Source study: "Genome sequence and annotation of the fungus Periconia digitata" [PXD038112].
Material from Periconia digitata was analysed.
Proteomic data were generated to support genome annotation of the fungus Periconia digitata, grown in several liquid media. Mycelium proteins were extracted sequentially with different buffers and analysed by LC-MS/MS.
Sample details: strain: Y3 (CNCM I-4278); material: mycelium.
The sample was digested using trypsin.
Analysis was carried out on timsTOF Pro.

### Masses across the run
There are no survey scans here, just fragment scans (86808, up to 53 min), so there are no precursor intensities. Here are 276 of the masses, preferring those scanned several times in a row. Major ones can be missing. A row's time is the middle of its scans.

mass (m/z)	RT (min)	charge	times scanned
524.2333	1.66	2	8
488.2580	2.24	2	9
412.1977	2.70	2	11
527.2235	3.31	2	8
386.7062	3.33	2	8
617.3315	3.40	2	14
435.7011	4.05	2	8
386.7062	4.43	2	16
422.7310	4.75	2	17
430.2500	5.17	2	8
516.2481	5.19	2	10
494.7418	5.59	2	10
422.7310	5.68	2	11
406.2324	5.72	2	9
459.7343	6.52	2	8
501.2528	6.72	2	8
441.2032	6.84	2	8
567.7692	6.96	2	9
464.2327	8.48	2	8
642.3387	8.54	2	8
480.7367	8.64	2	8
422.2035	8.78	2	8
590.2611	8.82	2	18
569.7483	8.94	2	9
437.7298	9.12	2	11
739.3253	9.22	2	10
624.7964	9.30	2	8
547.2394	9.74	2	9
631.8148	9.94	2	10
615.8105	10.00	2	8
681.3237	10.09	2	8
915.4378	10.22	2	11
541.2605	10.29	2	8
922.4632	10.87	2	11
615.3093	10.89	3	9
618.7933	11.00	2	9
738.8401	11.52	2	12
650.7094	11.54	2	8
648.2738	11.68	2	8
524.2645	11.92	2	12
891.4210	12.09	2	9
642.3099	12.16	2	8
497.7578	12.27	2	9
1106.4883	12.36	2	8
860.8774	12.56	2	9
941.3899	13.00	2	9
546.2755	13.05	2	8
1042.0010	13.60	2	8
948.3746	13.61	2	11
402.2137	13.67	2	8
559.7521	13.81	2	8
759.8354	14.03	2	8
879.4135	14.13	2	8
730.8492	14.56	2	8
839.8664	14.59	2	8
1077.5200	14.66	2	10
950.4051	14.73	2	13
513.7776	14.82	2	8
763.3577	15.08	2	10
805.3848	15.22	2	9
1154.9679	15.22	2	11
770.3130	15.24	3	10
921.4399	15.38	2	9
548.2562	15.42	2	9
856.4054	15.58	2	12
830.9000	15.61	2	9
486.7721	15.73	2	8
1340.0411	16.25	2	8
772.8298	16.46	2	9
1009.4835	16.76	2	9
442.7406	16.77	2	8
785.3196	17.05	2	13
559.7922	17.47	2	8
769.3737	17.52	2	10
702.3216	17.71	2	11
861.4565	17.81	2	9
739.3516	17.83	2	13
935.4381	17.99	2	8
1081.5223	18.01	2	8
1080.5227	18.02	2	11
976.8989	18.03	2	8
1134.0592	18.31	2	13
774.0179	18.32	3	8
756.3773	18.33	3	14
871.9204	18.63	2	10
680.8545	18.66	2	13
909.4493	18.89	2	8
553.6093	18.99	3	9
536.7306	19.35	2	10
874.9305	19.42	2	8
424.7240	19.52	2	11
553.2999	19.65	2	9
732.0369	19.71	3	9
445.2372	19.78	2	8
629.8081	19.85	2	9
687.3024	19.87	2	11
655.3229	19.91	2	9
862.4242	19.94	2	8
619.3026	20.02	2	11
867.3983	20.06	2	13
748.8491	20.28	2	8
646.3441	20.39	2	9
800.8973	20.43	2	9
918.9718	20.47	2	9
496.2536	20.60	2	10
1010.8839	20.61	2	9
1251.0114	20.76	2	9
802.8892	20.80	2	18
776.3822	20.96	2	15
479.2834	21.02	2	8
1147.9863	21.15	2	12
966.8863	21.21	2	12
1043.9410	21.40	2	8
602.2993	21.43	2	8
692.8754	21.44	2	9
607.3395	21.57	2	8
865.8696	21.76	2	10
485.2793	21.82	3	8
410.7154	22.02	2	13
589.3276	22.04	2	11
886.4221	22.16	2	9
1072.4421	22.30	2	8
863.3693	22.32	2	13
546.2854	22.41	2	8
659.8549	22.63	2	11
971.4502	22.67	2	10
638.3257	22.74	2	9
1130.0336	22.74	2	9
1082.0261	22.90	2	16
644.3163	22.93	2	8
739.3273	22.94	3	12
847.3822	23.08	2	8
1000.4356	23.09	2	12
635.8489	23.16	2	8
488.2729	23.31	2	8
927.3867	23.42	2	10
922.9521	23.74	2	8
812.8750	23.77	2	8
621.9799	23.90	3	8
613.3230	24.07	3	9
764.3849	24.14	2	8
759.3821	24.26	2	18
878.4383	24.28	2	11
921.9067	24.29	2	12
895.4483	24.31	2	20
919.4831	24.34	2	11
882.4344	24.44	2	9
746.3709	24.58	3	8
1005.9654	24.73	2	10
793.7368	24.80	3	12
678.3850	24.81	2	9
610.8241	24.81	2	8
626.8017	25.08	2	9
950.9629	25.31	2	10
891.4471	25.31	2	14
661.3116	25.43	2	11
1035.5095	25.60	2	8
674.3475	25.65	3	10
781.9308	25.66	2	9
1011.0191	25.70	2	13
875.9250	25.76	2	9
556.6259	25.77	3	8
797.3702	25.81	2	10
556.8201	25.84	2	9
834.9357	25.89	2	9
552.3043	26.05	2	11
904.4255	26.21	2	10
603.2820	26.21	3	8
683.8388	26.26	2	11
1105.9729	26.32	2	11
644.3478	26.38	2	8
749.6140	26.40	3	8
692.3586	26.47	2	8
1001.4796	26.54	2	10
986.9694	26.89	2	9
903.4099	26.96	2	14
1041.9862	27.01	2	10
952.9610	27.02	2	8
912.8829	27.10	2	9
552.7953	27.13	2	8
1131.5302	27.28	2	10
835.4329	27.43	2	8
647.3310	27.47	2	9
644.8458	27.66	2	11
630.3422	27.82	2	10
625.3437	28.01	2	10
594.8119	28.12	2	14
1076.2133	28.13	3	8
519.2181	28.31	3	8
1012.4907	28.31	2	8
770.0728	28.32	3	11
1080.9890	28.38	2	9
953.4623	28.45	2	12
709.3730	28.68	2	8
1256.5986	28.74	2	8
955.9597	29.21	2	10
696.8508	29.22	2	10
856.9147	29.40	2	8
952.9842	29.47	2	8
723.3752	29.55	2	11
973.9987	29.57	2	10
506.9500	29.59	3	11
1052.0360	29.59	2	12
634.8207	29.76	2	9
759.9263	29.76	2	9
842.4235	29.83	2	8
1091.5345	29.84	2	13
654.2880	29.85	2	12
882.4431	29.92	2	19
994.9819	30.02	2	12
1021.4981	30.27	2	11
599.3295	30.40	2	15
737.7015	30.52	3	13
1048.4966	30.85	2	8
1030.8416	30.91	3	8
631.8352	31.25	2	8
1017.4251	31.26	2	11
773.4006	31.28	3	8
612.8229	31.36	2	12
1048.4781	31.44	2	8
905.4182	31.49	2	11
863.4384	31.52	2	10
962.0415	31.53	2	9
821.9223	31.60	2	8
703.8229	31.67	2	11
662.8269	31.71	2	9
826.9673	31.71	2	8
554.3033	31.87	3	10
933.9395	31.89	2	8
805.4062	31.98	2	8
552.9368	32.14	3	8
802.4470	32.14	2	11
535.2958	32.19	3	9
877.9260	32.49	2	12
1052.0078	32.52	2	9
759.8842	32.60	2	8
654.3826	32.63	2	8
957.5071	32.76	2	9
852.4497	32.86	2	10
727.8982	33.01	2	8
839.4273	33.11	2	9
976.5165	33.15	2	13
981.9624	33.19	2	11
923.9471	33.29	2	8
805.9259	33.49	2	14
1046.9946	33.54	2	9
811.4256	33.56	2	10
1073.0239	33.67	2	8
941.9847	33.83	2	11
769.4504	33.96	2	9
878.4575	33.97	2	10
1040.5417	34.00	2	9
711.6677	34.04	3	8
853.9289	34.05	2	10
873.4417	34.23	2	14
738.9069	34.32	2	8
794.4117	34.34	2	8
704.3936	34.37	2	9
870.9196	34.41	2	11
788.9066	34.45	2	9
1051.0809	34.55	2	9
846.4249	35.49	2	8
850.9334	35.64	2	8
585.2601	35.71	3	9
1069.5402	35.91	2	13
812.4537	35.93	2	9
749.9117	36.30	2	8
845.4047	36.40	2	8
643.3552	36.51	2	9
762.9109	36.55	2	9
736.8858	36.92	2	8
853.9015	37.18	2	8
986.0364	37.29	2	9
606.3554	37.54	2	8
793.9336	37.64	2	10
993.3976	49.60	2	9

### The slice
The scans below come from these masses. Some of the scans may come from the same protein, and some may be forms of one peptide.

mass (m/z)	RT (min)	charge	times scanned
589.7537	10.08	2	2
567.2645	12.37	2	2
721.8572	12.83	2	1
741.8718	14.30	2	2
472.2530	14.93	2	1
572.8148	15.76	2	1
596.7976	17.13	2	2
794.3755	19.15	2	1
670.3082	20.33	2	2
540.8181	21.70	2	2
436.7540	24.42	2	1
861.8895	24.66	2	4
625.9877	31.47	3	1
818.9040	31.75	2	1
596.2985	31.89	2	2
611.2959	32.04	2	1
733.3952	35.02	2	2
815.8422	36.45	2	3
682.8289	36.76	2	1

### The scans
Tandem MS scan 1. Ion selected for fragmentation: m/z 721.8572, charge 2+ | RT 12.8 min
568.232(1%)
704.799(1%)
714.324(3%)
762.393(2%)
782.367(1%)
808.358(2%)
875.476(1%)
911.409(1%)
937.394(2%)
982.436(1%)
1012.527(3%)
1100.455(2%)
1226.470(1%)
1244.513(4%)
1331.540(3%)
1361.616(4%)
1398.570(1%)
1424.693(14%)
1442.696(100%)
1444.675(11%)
Identified fragments:
ion	m/z
y8	762.393
y9	875.476
y10	1012.527
b5	568.232
b7	782.367
b8	911.409
b9	982.436
precursor	1442.696
Sequence: EATEHLTEAVASGK 0.90

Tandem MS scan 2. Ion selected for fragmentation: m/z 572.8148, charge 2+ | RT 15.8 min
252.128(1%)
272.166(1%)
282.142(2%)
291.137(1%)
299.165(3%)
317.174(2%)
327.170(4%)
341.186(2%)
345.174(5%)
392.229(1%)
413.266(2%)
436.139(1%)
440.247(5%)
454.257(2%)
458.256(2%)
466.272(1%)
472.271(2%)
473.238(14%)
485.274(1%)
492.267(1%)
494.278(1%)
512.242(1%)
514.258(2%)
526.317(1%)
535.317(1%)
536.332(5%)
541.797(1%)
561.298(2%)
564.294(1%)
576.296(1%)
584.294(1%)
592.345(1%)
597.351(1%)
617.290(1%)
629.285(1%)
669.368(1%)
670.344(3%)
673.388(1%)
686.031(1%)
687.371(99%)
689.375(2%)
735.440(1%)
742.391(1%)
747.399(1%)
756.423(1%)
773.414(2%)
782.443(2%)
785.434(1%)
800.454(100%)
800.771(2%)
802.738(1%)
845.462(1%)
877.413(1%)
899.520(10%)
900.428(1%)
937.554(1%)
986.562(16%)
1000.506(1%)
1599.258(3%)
Identified fragments:
ion	m/z
y2	272.166
y4	473.238
y6	687.371
y7	800.454
y8	899.520
b4	345.174
b5	458.256
y6-NH3	670.344
y7-H2O	782.443
b5-H2O	440.247
Sequence: GTSVILTSNPR 0.99

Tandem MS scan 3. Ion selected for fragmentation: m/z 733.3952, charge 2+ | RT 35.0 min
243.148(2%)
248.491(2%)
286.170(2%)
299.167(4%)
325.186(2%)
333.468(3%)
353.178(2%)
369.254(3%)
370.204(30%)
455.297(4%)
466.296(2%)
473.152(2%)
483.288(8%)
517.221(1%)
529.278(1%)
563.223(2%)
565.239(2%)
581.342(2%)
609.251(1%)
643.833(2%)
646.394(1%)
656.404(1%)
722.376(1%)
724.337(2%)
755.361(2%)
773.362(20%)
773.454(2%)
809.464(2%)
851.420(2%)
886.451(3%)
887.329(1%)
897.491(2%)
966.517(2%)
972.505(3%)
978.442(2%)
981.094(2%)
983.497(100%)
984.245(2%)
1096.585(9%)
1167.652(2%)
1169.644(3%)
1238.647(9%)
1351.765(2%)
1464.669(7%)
Identified fragments:
ion	m/z
y5	563.223
y7	773.362
y8	886.451
y9	983.497
y10	1096.585
y12	1238.647
y13	1351.765
b3	299.167
b4	370.204
b5	483.288
y7-H2O	755.361
b4-NH3	353.178
b8-NH3	773.454
a5	455.297
Sequence: NIAAIPIPLGEDDK 0.99

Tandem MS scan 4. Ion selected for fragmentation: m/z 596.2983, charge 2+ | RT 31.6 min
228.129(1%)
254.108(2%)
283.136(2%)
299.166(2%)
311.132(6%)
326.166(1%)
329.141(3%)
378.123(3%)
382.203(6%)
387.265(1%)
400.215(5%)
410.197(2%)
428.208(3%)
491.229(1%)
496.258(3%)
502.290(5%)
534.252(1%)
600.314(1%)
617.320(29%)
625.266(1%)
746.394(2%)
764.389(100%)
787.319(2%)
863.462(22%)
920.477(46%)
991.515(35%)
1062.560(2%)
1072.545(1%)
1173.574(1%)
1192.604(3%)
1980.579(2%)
Identified fragments:
ion	m/z
y3	387.265
y4	502.290
y5	617.320
y6	764.389
y7	863.462
y8	920.477
y9	991.515
y9^2+	496.258
y10	1062.560
b4	329.141
b5	428.208
y6-H2O	746.394
b3-H2O	254.108
b4-H2O	311.132
b5-H2O	410.197
b8-H2O	787.319
a5	400.215
Sequence: EAAGVFDDLVR 0.99

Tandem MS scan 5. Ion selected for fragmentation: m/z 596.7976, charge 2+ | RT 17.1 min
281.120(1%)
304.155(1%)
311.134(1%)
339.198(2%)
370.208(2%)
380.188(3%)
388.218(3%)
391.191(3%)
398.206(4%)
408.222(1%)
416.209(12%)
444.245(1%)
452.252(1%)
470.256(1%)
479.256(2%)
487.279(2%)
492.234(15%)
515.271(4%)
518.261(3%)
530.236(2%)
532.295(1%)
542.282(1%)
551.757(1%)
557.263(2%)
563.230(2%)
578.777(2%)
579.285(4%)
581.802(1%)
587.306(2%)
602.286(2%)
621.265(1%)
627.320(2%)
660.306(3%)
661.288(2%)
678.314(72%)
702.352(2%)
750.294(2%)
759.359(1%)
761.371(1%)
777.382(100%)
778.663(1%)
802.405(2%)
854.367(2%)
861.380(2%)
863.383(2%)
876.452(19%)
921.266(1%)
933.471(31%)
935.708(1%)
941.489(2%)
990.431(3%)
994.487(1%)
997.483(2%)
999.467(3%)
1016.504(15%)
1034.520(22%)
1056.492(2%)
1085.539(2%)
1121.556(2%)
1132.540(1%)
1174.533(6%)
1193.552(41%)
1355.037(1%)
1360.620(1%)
Identified fragments:
ion	m/z
y2	304.155
y3	391.191
y4	492.234
y5	678.314
y6	777.382
y7	876.452
y8	933.471
y9	1034.520
y10	1121.556
b5	416.209
b8	802.405
y5-H2O	660.306
y5-NH3	661.288
y6-H2O^2+	380.188
y9-H2O	1016.504
b5-H2O	398.206
a5	388.218
Sequence: ASTGVVWTSER 0.99
Likely interfering peptide: HGYLAFDGEGK, 2+, precursor 597.28. Ions: b8 861.380, b9 990.431, y9 999.467, y10 1056.492

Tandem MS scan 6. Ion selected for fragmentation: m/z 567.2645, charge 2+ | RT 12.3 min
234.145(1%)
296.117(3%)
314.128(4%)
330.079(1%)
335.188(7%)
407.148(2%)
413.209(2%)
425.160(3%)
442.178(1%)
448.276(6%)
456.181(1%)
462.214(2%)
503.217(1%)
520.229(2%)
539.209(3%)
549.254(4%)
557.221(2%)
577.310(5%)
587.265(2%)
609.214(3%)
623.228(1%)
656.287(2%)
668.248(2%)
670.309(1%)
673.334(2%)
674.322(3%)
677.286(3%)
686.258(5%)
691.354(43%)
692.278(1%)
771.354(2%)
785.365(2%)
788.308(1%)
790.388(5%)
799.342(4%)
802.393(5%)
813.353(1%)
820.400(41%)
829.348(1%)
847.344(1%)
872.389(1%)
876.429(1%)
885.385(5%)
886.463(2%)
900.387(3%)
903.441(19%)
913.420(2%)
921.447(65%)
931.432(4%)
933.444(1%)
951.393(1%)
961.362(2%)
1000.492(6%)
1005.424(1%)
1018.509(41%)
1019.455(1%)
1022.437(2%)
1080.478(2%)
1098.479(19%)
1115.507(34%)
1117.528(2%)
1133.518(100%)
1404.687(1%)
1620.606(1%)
Identified fragments:
ion	m/z
y2	234.145
y3	335.188
y4	448.276
y5	577.310
y6	691.354
y7	820.400
y8	921.447
y9	1018.509
b3	314.128
b5	557.221
b6	686.258
b7	799.342
b8	900.387
y6-NH3	674.322
y7-H2O	802.393
y8-H2O	903.441
y9-H2O	1000.492
b3-H2O	296.117
b4-H2O	425.160
b5-H2O	539.209
b6-H2O	668.248
a8	872.389
precursor	1133.518
Sequence: DPTENELTSK 0.99

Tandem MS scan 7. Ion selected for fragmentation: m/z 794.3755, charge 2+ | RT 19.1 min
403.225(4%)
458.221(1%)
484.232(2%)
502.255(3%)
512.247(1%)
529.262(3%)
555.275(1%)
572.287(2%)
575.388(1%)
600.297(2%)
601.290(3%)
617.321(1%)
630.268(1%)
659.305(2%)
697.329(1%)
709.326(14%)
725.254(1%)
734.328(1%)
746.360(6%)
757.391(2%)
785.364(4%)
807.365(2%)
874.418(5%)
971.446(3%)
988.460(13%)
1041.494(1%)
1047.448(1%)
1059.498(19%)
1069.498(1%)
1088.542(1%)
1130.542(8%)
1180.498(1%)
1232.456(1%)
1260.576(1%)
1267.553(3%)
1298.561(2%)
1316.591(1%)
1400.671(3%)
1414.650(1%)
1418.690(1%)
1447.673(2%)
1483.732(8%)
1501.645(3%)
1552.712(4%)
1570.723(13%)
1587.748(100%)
Identified fragments:
ion	m/z
y3	403.225
y5	617.321
y6	746.360
y7	874.418
y8	988.460
y9	1059.498
y10	1130.542
y12	1316.591
y13^2+	709.326
b5	458.221
b6	529.262
b7	600.297
b10	971.446
y9-H2O	1041.494
precursor-H2O^2+	785.364
precursor	1587.748
Sequence: GITGEAANQEDVDIR 0.99

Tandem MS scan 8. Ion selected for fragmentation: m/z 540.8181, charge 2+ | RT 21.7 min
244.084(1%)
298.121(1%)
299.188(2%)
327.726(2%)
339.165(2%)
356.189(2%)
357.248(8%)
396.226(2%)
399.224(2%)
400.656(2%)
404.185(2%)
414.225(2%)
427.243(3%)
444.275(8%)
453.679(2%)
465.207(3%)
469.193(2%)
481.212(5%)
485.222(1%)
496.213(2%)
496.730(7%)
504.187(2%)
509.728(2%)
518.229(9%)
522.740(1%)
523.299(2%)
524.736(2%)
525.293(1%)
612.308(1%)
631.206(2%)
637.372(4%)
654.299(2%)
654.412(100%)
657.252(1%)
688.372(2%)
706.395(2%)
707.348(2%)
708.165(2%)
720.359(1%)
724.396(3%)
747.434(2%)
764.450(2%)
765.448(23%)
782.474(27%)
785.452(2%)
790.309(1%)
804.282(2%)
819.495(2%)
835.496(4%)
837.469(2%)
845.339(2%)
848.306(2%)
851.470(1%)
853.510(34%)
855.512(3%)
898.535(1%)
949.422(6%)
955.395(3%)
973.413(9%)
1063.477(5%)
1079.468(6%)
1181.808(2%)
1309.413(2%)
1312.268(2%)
Identified fragments:
ion	m/z
y3	357.248
y4	444.275
y6	654.412
y7	782.474
y8	853.510
b8	724.396
y7-NH3	765.448
y8-H2O	835.496
Sequence: GGIAQPISPIK 0.99

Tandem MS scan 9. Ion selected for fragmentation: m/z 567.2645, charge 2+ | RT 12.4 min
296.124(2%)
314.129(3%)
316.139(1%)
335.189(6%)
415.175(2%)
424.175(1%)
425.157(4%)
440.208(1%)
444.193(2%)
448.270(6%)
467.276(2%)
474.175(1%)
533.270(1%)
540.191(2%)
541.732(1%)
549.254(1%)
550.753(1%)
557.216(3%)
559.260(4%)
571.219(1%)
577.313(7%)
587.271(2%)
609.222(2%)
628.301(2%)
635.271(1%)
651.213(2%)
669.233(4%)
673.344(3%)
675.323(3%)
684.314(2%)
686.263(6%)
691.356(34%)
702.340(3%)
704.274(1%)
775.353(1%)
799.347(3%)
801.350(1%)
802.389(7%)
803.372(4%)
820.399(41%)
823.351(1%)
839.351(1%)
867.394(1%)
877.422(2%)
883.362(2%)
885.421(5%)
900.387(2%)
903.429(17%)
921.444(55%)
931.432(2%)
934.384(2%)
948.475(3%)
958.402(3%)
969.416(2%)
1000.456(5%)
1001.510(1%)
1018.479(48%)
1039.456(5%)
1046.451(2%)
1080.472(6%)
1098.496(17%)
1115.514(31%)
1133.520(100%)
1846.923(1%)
The same precursor as scan 6 and at about the same time. The peaks in common include scan 6's b7, b8, y3, y4, y5, y6, y7 and y8.
Identified fragments:
ion	m/z
y3	335.189
y4	448.270
y5	577.313
y6	691.356
y7	820.399
y8	921.444
b3	314.129
b5	557.216
b6	686.263
b7	799.347
b8	900.387
y6-H2O	673.344
y7-H2O	802.389
y7-NH3	803.372
y8-H2O	903.429
b3-H2O	296.124
b4-H2O	425.157
b5-NH3	540.191
b6-NH3	669.233
b8-NH3	883.362
b9-H2O	969.416
precursor	1133.520
int. PTENEL	684.314
Sequence: DPTENELTSK 0.99

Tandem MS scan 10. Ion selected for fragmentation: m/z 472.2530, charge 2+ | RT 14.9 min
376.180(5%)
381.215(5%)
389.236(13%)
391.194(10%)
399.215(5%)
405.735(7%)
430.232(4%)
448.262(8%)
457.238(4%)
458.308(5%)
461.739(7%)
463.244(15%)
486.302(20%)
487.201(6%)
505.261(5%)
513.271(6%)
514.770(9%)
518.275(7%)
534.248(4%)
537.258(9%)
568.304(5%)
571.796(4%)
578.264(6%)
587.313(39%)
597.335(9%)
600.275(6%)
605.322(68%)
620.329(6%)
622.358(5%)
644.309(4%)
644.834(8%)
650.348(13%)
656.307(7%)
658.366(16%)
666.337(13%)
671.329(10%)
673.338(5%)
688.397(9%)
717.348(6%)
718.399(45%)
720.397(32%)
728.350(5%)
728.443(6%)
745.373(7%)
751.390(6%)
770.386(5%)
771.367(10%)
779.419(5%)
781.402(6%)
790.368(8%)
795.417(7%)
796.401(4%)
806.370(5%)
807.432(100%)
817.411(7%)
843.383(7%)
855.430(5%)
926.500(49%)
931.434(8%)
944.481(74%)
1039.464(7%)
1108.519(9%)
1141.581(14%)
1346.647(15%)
Identified fragments:
ion	m/z
y3	389.236
y4	518.275
y5	605.322
y6	718.399
y5-H2O	587.313
b5-H2O	537.258
b6-H2O	650.348
precursor-H2O^2+	463.244
Sequence: QPLSELEK 0.75; or something else 0.25
Likely interfering peptide: HSDFLAVR, 2+, precursor 472.75. Ions: y4 458.308, b5 600.275, b7 770.386, y7 807.432

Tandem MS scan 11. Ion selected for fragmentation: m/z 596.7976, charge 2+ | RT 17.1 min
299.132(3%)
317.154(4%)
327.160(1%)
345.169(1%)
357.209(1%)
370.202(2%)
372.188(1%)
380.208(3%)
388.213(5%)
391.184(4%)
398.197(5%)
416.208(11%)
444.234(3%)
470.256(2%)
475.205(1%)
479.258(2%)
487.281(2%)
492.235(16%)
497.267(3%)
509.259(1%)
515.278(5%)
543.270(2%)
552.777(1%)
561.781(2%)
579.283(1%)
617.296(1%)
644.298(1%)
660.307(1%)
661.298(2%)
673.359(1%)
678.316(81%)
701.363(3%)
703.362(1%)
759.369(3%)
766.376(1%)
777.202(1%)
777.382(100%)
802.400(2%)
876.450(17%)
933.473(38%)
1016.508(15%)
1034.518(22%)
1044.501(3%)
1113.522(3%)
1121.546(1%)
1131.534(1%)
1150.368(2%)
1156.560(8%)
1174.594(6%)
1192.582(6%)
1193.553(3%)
Same precursor as scan 5 and at about the same time. Recurring here: that scan's y3, y4, y5, y6, y7, y8, y9 and y10.
Identified fragments:
ion	m/z
y3	391.184
y4	492.235
y5	678.316
y6	777.382
y7	876.450
y8	933.473
y9	1034.518
y10	1121.546
b5	416.208
b6	515.278
b7	701.363
b8	802.400
y4-NH3	475.205
y5-H2O	660.307
y5-NH3	661.298
y6-H2O	759.369
y9-H2O	1016.508
b4-H2O	299.132
b5-H2O	398.197
b6-H2O	497.267
a5	388.213
a6	487.281
a7	673.359
precursor	1192.582
int. TGVV	357.209
Sequence: ASTGVVWTSER 0.99

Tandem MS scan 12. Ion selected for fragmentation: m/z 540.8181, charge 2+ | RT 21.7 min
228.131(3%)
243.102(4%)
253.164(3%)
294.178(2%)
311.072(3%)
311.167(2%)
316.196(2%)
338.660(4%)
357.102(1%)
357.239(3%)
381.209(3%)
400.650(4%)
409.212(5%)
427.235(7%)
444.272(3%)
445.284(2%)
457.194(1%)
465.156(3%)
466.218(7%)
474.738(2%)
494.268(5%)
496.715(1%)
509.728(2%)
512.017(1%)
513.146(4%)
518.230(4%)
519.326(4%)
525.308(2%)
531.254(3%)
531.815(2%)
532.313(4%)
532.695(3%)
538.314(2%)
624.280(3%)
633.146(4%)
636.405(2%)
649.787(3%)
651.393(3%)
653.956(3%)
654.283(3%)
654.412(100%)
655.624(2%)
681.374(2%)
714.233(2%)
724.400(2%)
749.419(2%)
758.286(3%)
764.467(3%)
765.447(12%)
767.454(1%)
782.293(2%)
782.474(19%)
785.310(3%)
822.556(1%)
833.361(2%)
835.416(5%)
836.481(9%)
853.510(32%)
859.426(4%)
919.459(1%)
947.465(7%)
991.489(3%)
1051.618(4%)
The same precursor as scan 8 and at about the same time. The peaks in common include that scan's b8, y6, y7 and y8.
Identified fragments:
ion	m/z
y6	654.412
y7	782.474
y8	853.510
b3	228.131
b5	427.235
b8	724.400
y6-H2O	636.405
y7-H2O	764.467
y7-NH3	765.447
y8-NH3	836.481
b5-H2O	409.212
precursor-H2O^2+	531.815
precursor-NH3^2+	532.313
Sequence: GGIAQPISPIK 0.90

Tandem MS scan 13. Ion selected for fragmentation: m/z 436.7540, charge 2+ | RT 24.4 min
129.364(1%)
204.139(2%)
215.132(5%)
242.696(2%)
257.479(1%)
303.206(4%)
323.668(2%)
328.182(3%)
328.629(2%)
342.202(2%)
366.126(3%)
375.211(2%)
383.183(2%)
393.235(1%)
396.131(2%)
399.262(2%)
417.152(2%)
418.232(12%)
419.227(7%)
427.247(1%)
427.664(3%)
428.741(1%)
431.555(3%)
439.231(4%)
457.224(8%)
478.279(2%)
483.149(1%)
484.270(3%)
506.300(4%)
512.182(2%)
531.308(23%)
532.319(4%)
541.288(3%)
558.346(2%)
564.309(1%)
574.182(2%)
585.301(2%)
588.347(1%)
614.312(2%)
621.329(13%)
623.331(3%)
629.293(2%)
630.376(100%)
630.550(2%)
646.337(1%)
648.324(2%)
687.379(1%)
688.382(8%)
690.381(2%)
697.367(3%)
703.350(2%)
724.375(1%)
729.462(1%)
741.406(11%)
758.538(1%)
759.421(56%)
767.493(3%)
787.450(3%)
Identified fragments:
ion	m/z
y3	303.206
y4	418.232
y5	531.308
y6	630.376
y7	759.421
b3	342.202
y7-H2O	741.406
Sequence: LEVLDVGK 0.99

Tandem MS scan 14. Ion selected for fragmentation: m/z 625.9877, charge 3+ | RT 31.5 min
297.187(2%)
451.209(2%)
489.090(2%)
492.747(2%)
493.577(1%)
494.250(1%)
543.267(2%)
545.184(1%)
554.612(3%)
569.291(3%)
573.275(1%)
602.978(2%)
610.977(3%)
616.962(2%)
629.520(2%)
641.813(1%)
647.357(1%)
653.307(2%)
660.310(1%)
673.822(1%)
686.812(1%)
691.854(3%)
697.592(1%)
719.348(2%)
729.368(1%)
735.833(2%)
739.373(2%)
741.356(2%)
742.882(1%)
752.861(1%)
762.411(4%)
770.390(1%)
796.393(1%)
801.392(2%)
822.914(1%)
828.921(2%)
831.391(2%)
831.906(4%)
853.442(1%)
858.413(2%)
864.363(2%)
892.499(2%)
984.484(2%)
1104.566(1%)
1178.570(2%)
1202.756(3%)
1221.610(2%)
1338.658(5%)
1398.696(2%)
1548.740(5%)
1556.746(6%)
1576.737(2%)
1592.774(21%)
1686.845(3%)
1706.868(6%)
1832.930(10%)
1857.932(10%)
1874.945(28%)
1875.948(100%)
Identified fragments: none
Sequence: no reliable match

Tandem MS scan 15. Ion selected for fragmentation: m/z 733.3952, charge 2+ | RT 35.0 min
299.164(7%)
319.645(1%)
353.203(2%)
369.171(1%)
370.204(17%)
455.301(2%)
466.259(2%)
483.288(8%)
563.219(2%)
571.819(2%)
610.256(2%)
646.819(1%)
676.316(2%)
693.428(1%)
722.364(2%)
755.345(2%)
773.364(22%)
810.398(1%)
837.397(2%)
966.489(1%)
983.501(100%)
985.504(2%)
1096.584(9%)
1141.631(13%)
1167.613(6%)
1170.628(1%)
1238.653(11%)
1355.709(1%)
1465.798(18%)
Same precursor as scan 3 and at about the same time. Shared peaks include that scan's b4, b5, y7, y9, y10 and y12.
Identified fragments:
ion	m/z
y6	676.316
y7	773.364
y9	983.501
y10	1096.584
y11	1167.613
y12	1238.653
b4	370.204
b5	483.288
b7	693.428
y7-H2O	755.345
y9-NH3	966.489
b5-NH3	466.259
Sequence: NIAAIPIPLGEDDK 0.90

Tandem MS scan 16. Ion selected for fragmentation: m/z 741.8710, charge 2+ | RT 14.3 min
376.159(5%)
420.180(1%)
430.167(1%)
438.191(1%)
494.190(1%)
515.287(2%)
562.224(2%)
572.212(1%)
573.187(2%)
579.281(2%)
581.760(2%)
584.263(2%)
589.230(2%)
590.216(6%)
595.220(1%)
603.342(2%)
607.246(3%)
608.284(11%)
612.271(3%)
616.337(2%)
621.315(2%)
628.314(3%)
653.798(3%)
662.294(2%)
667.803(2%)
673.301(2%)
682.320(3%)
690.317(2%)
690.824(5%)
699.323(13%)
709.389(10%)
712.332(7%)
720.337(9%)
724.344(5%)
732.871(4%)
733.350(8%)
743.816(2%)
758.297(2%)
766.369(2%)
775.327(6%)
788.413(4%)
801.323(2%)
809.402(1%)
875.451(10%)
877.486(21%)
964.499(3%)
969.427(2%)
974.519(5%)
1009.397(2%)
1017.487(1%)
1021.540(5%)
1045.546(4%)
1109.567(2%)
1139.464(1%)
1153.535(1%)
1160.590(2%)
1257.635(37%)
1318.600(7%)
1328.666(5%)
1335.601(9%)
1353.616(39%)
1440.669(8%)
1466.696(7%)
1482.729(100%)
Identified fragments:
ion	m/z
y6	603.342
y8	788.413
y9	875.451
y10	974.519
y11	1045.546
y12	1160.590
y13	1257.635
y14	1328.666
b5	438.191
b9	766.369
b5-H2O	420.180
precursor-H2O^2+	732.871
precursor-NH3^2+	733.350
Sequence: GPAPDAVSANQGSAIK 0.99
Likely interfering peptide: NNFSGSPAPPPAATR, 2+, precursor 742.37. Ions: b3 376.159, y5 515.287, b6 607.246, y7 709.389, b8 775.327, y9 877.486, y11 1021.540

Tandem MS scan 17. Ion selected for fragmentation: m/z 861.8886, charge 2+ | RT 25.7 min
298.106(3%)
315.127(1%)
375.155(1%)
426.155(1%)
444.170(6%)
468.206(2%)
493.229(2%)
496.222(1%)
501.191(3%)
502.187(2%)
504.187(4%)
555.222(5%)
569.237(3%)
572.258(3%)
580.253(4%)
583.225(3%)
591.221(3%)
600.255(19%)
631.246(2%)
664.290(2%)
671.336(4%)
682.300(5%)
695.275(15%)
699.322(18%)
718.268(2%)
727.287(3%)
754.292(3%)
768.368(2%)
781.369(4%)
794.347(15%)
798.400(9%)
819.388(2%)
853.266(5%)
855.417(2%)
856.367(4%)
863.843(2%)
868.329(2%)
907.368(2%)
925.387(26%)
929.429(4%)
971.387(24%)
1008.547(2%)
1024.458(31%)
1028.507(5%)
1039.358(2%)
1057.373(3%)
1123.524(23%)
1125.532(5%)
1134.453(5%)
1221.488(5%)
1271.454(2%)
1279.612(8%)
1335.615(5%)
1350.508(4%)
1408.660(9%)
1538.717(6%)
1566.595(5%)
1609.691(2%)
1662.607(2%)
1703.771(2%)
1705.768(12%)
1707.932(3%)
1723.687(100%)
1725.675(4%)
Identified fragments:
ion	m/z
y5	493.229
y6	580.253
y7	695.275
y8	794.347
y9	925.387
y10	1024.458
y11	1123.524
y13	1279.612
y14	1408.660
b3	315.127
b4	444.170
b5	501.191
b6	600.255
b7	699.322
b8	798.400
b9	929.429
b10	1028.507
y9-H2O	907.368
b3-NH3	298.106
b4-H2O	426.155
b6-NH3	583.225
b7-NH3	682.300
b8-NH3	781.369
b11-H2O	1125.532
a7	671.336
Sequence: NAEEGVVVMVDSDSSGK 0.99
Likely interfering peptide: GTSEESYNGMVDC(+57.02)FK, 2+, precursor 862.34. Ions: b5 504.187, y4 569.237, b6 591.221, y7 856.367, b8 868.329

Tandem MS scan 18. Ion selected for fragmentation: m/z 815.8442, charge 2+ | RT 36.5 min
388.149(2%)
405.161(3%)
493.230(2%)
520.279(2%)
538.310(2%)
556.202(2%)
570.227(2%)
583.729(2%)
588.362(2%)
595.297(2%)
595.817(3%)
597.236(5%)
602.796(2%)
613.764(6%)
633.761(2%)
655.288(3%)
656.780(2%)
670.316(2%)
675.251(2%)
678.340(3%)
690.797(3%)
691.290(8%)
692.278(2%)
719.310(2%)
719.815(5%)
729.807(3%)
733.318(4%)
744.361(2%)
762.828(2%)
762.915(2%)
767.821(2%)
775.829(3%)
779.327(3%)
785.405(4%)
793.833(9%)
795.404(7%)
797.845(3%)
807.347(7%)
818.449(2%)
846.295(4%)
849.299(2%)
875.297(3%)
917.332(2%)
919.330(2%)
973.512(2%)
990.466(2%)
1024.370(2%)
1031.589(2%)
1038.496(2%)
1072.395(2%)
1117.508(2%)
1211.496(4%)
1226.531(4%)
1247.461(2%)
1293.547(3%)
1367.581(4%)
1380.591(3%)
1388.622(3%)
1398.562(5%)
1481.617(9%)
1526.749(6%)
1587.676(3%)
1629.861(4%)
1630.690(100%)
Identified fragments: none
Sequence: no confident match

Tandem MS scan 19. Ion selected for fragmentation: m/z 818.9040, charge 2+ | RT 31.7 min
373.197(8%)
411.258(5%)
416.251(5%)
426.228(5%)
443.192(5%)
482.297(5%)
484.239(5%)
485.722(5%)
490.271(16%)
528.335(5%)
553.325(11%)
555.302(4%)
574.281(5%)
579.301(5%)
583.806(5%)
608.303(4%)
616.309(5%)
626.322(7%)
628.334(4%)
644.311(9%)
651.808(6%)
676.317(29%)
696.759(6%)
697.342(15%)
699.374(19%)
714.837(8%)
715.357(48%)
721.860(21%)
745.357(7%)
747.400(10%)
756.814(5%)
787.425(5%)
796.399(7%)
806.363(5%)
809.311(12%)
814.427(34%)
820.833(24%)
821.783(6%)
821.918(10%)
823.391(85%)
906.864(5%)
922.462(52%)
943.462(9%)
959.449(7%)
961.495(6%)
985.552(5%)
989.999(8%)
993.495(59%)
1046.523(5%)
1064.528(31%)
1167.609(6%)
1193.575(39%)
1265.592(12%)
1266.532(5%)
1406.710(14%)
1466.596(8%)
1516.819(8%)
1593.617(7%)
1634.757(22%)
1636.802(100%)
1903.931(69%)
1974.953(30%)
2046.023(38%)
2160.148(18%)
Identified fragments:
ion	m/z
y6	676.317
y7	823.391
y8	922.462
y9	993.495
y10	1064.528
y11	1193.575
b8	715.357
b9	814.427
b10	961.495
y7-NH3	806.363
y10-H2O	1046.523
b5-H2O	426.228
b8-H2O	697.342
precursor	1636.802
Sequence: STALAEAAVFGEDTVR 0.90

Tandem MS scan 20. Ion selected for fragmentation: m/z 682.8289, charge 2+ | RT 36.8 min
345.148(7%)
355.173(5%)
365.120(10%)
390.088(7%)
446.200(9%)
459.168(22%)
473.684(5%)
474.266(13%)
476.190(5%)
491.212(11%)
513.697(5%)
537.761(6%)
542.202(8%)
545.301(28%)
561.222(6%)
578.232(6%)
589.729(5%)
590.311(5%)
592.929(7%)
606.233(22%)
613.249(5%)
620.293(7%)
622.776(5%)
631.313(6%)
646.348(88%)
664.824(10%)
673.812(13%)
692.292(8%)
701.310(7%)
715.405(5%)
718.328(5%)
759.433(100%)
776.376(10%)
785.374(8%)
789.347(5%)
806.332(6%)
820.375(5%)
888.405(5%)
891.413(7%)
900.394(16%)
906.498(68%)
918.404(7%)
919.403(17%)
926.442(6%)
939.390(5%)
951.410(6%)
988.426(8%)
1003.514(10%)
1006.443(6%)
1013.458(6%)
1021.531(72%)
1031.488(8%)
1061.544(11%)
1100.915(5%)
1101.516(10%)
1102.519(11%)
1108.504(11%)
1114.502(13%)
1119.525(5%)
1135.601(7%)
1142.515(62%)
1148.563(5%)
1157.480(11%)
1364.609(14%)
Identified fragments:
ion	m/z
y4	474.266
y5	545.301
y6	646.348
y7	759.433
y8	906.498
y9	1021.531
b4	459.168
b5	606.233
b7	820.375
b8	891.413
b9	1006.443
y9-H2O	1003.514
b6-H2O	701.310
b9-H2O	988.426
int. DIDF	491.212
Sequence: DDIDFLTADAIR 0.99

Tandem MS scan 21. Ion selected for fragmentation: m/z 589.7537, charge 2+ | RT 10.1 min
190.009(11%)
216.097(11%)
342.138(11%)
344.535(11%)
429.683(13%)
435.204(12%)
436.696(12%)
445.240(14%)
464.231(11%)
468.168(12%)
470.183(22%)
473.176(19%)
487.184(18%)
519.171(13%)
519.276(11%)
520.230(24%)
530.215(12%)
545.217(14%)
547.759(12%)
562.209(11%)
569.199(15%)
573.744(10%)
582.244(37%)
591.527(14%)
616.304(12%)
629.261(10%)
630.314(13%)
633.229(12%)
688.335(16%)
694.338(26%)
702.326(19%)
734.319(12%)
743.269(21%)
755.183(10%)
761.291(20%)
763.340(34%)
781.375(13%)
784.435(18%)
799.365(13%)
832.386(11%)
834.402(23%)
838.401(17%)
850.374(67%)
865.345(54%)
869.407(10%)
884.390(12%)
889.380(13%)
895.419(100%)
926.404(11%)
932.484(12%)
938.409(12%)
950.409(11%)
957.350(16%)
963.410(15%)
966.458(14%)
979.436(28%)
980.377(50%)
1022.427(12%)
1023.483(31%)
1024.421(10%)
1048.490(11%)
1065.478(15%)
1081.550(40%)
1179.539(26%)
Identified fragments: none
Sequence: no reliable match

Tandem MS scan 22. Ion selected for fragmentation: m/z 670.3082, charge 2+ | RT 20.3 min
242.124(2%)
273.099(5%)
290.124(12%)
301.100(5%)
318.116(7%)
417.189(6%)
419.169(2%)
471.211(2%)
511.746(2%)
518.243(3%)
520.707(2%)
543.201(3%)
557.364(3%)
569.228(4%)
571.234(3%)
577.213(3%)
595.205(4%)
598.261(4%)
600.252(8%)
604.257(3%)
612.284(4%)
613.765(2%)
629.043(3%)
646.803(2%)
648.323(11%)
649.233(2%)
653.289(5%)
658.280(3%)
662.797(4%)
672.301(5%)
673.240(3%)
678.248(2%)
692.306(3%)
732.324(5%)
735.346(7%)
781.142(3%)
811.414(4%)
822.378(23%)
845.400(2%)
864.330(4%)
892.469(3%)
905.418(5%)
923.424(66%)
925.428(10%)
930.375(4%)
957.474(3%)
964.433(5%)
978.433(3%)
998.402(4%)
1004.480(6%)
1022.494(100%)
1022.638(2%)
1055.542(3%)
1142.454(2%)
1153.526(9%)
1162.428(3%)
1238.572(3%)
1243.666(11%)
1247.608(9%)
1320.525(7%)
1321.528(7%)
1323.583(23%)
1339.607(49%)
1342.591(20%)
Identified fragments:
ion	m/z
y6	648.323
y7	735.346
y8	822.378
y9	923.424
y10	1022.494
y10^2+	511.746
y11	1153.526
b3	417.189
b4	518.243
b6	692.306
y9-H2O	905.418
y10-H2O	1004.480
precursor	1339.607
Sequence: WMVTSSEDGTVK 0.99

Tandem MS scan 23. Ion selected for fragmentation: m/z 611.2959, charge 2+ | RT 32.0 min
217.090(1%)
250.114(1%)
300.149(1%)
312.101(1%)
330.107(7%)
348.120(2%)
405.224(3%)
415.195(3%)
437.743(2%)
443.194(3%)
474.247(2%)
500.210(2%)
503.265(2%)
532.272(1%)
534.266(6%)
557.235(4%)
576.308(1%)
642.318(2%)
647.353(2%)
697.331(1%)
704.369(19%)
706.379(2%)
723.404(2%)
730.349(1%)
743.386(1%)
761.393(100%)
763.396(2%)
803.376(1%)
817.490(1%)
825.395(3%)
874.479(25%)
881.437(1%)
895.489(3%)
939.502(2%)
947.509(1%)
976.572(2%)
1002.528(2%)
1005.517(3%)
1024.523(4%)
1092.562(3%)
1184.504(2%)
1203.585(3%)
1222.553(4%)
Identified fragments:
ion	m/z
y3	405.224
y4	534.266
y5	647.353
y6	704.369
y7	761.393
y8	874.479
y8^2+	437.743
y9	1005.517
y9^2+	503.265
y10	1092.562
b3	348.120
y7-H2O	743.386
b3-H2O	330.107
b4-H2O	443.194
b5-H2O	500.210
b6-H2O	557.235
Sequence: ESMLGGLEMVR 0.99

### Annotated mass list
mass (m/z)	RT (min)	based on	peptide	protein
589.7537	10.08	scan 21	no label	-
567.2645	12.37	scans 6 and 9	DPTENELTSK	Aminotransferase class I/classII large domain-containing protein (A0A9W4U8H5)
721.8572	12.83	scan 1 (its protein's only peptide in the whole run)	EATEHLTEAVASGK	asparagine--tRNA ligase (A0A9W4UP29) (rests on one peptide)
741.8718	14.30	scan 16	GPAPDAVSANQGSAIK	Ureidoglycolate hydrolase (A0A9W4ULS7)
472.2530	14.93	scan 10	QPLSELEK (uncertain)	Uncharacterized protein (A0A9W4UKQ6), if the peptide is right
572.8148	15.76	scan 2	GTSVILTSNPR	Aminotransferase class I/classII large domain-containing protein (A0A9W4U8H5)
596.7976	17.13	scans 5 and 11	ASTGVVWTSER	Aminotransferase class I/classII large domain-containing protein (A0A9W4U8H5)
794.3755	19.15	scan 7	GITGEAANQEDVDIR	Tyrosine specific protein phosphatases domain-containing protein (A0A9W4U622)
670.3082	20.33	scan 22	WMVTSSEDGTVK	Target of rapamycin complex subunit LST8 (A0A9W4UKF1)
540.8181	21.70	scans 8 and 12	GGIAQPISPIK	Ribose-phosphate pyrophosphokinase N-terminal domain-containing protein (A0A9W4UU56)
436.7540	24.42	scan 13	LEVLDVGK	Ribose-phosphate pyrophosphokinase N-terminal domain-containing protein (A0A9W4UU56)
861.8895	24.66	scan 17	NAEEGVVVMVDSDSSGK	Ureidoglycolate hydrolase (A0A9W4ULS7)
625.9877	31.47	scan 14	no label	-
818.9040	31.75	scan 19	STALAEAAVFGEDTVR	Uncharacterized protein (A0A9W4UKQ6)
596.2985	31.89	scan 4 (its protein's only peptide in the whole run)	EAAGVFDDLVR	cystathionine gamma-lyase (A0A9W4UCE2) (rests on one peptide)
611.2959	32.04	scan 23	ESMLGGLEMVR	Tyrosine specific protein phosphatases domain-containing protein (A0A9W4U622)
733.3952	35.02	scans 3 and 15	NIAAIPIPLGEDDK	Aminotransferase class I/classII large domain-containing protein (A0A9W4U8H5)
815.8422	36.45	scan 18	no label	-
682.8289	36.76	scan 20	DDIDFLTADAIR	Uncharacterized protein (A0A9W4UKQ6)

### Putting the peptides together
- Scans 2, 3, 5, 6, 9, 11 and 15: 4 peptides of Aminotransferase class I/classII large domain-containing protein (PDIGIT_LOCUS3809, A0A9W4U8H5). These scans cover residues 27-36, 58-68, 189-202 and 217-227 of its 479 residues.
- Scans 7 and 23: 2 peptides of Tyrosine specific protein phosphatases domain-containing protein (PDIGIT_LOCUS3119, A0A9W4U622). These scans cover residues 87-101 and 286-296 of its 328 residues.
- Scans 8, 12 and 13: 2 peptides of Ribose-phosphate pyrophosphokinase N-terminal domain-containing protein (PDIGIT_LOCUS15613, A0A9W4UU56). These scans cover residues 164-174 and 405-412 of its 434 residues.
- Scans 16 and 17: 2 peptides of Ureidoglycolate hydrolase (PDIGIT_LOCUS12146, A0A9W4ULS7). These scans cover residues 43-58 and 286-302 of its 316 residues.
- Scans 19 and 20: 2 peptides of Uncharacterized protein (PDIGIT_LOCUS10202, A0A9W4UKQ6). These scans cover residues 378-389 and 1043-1058 of its 1212 residues. Scan 10 may belong here too.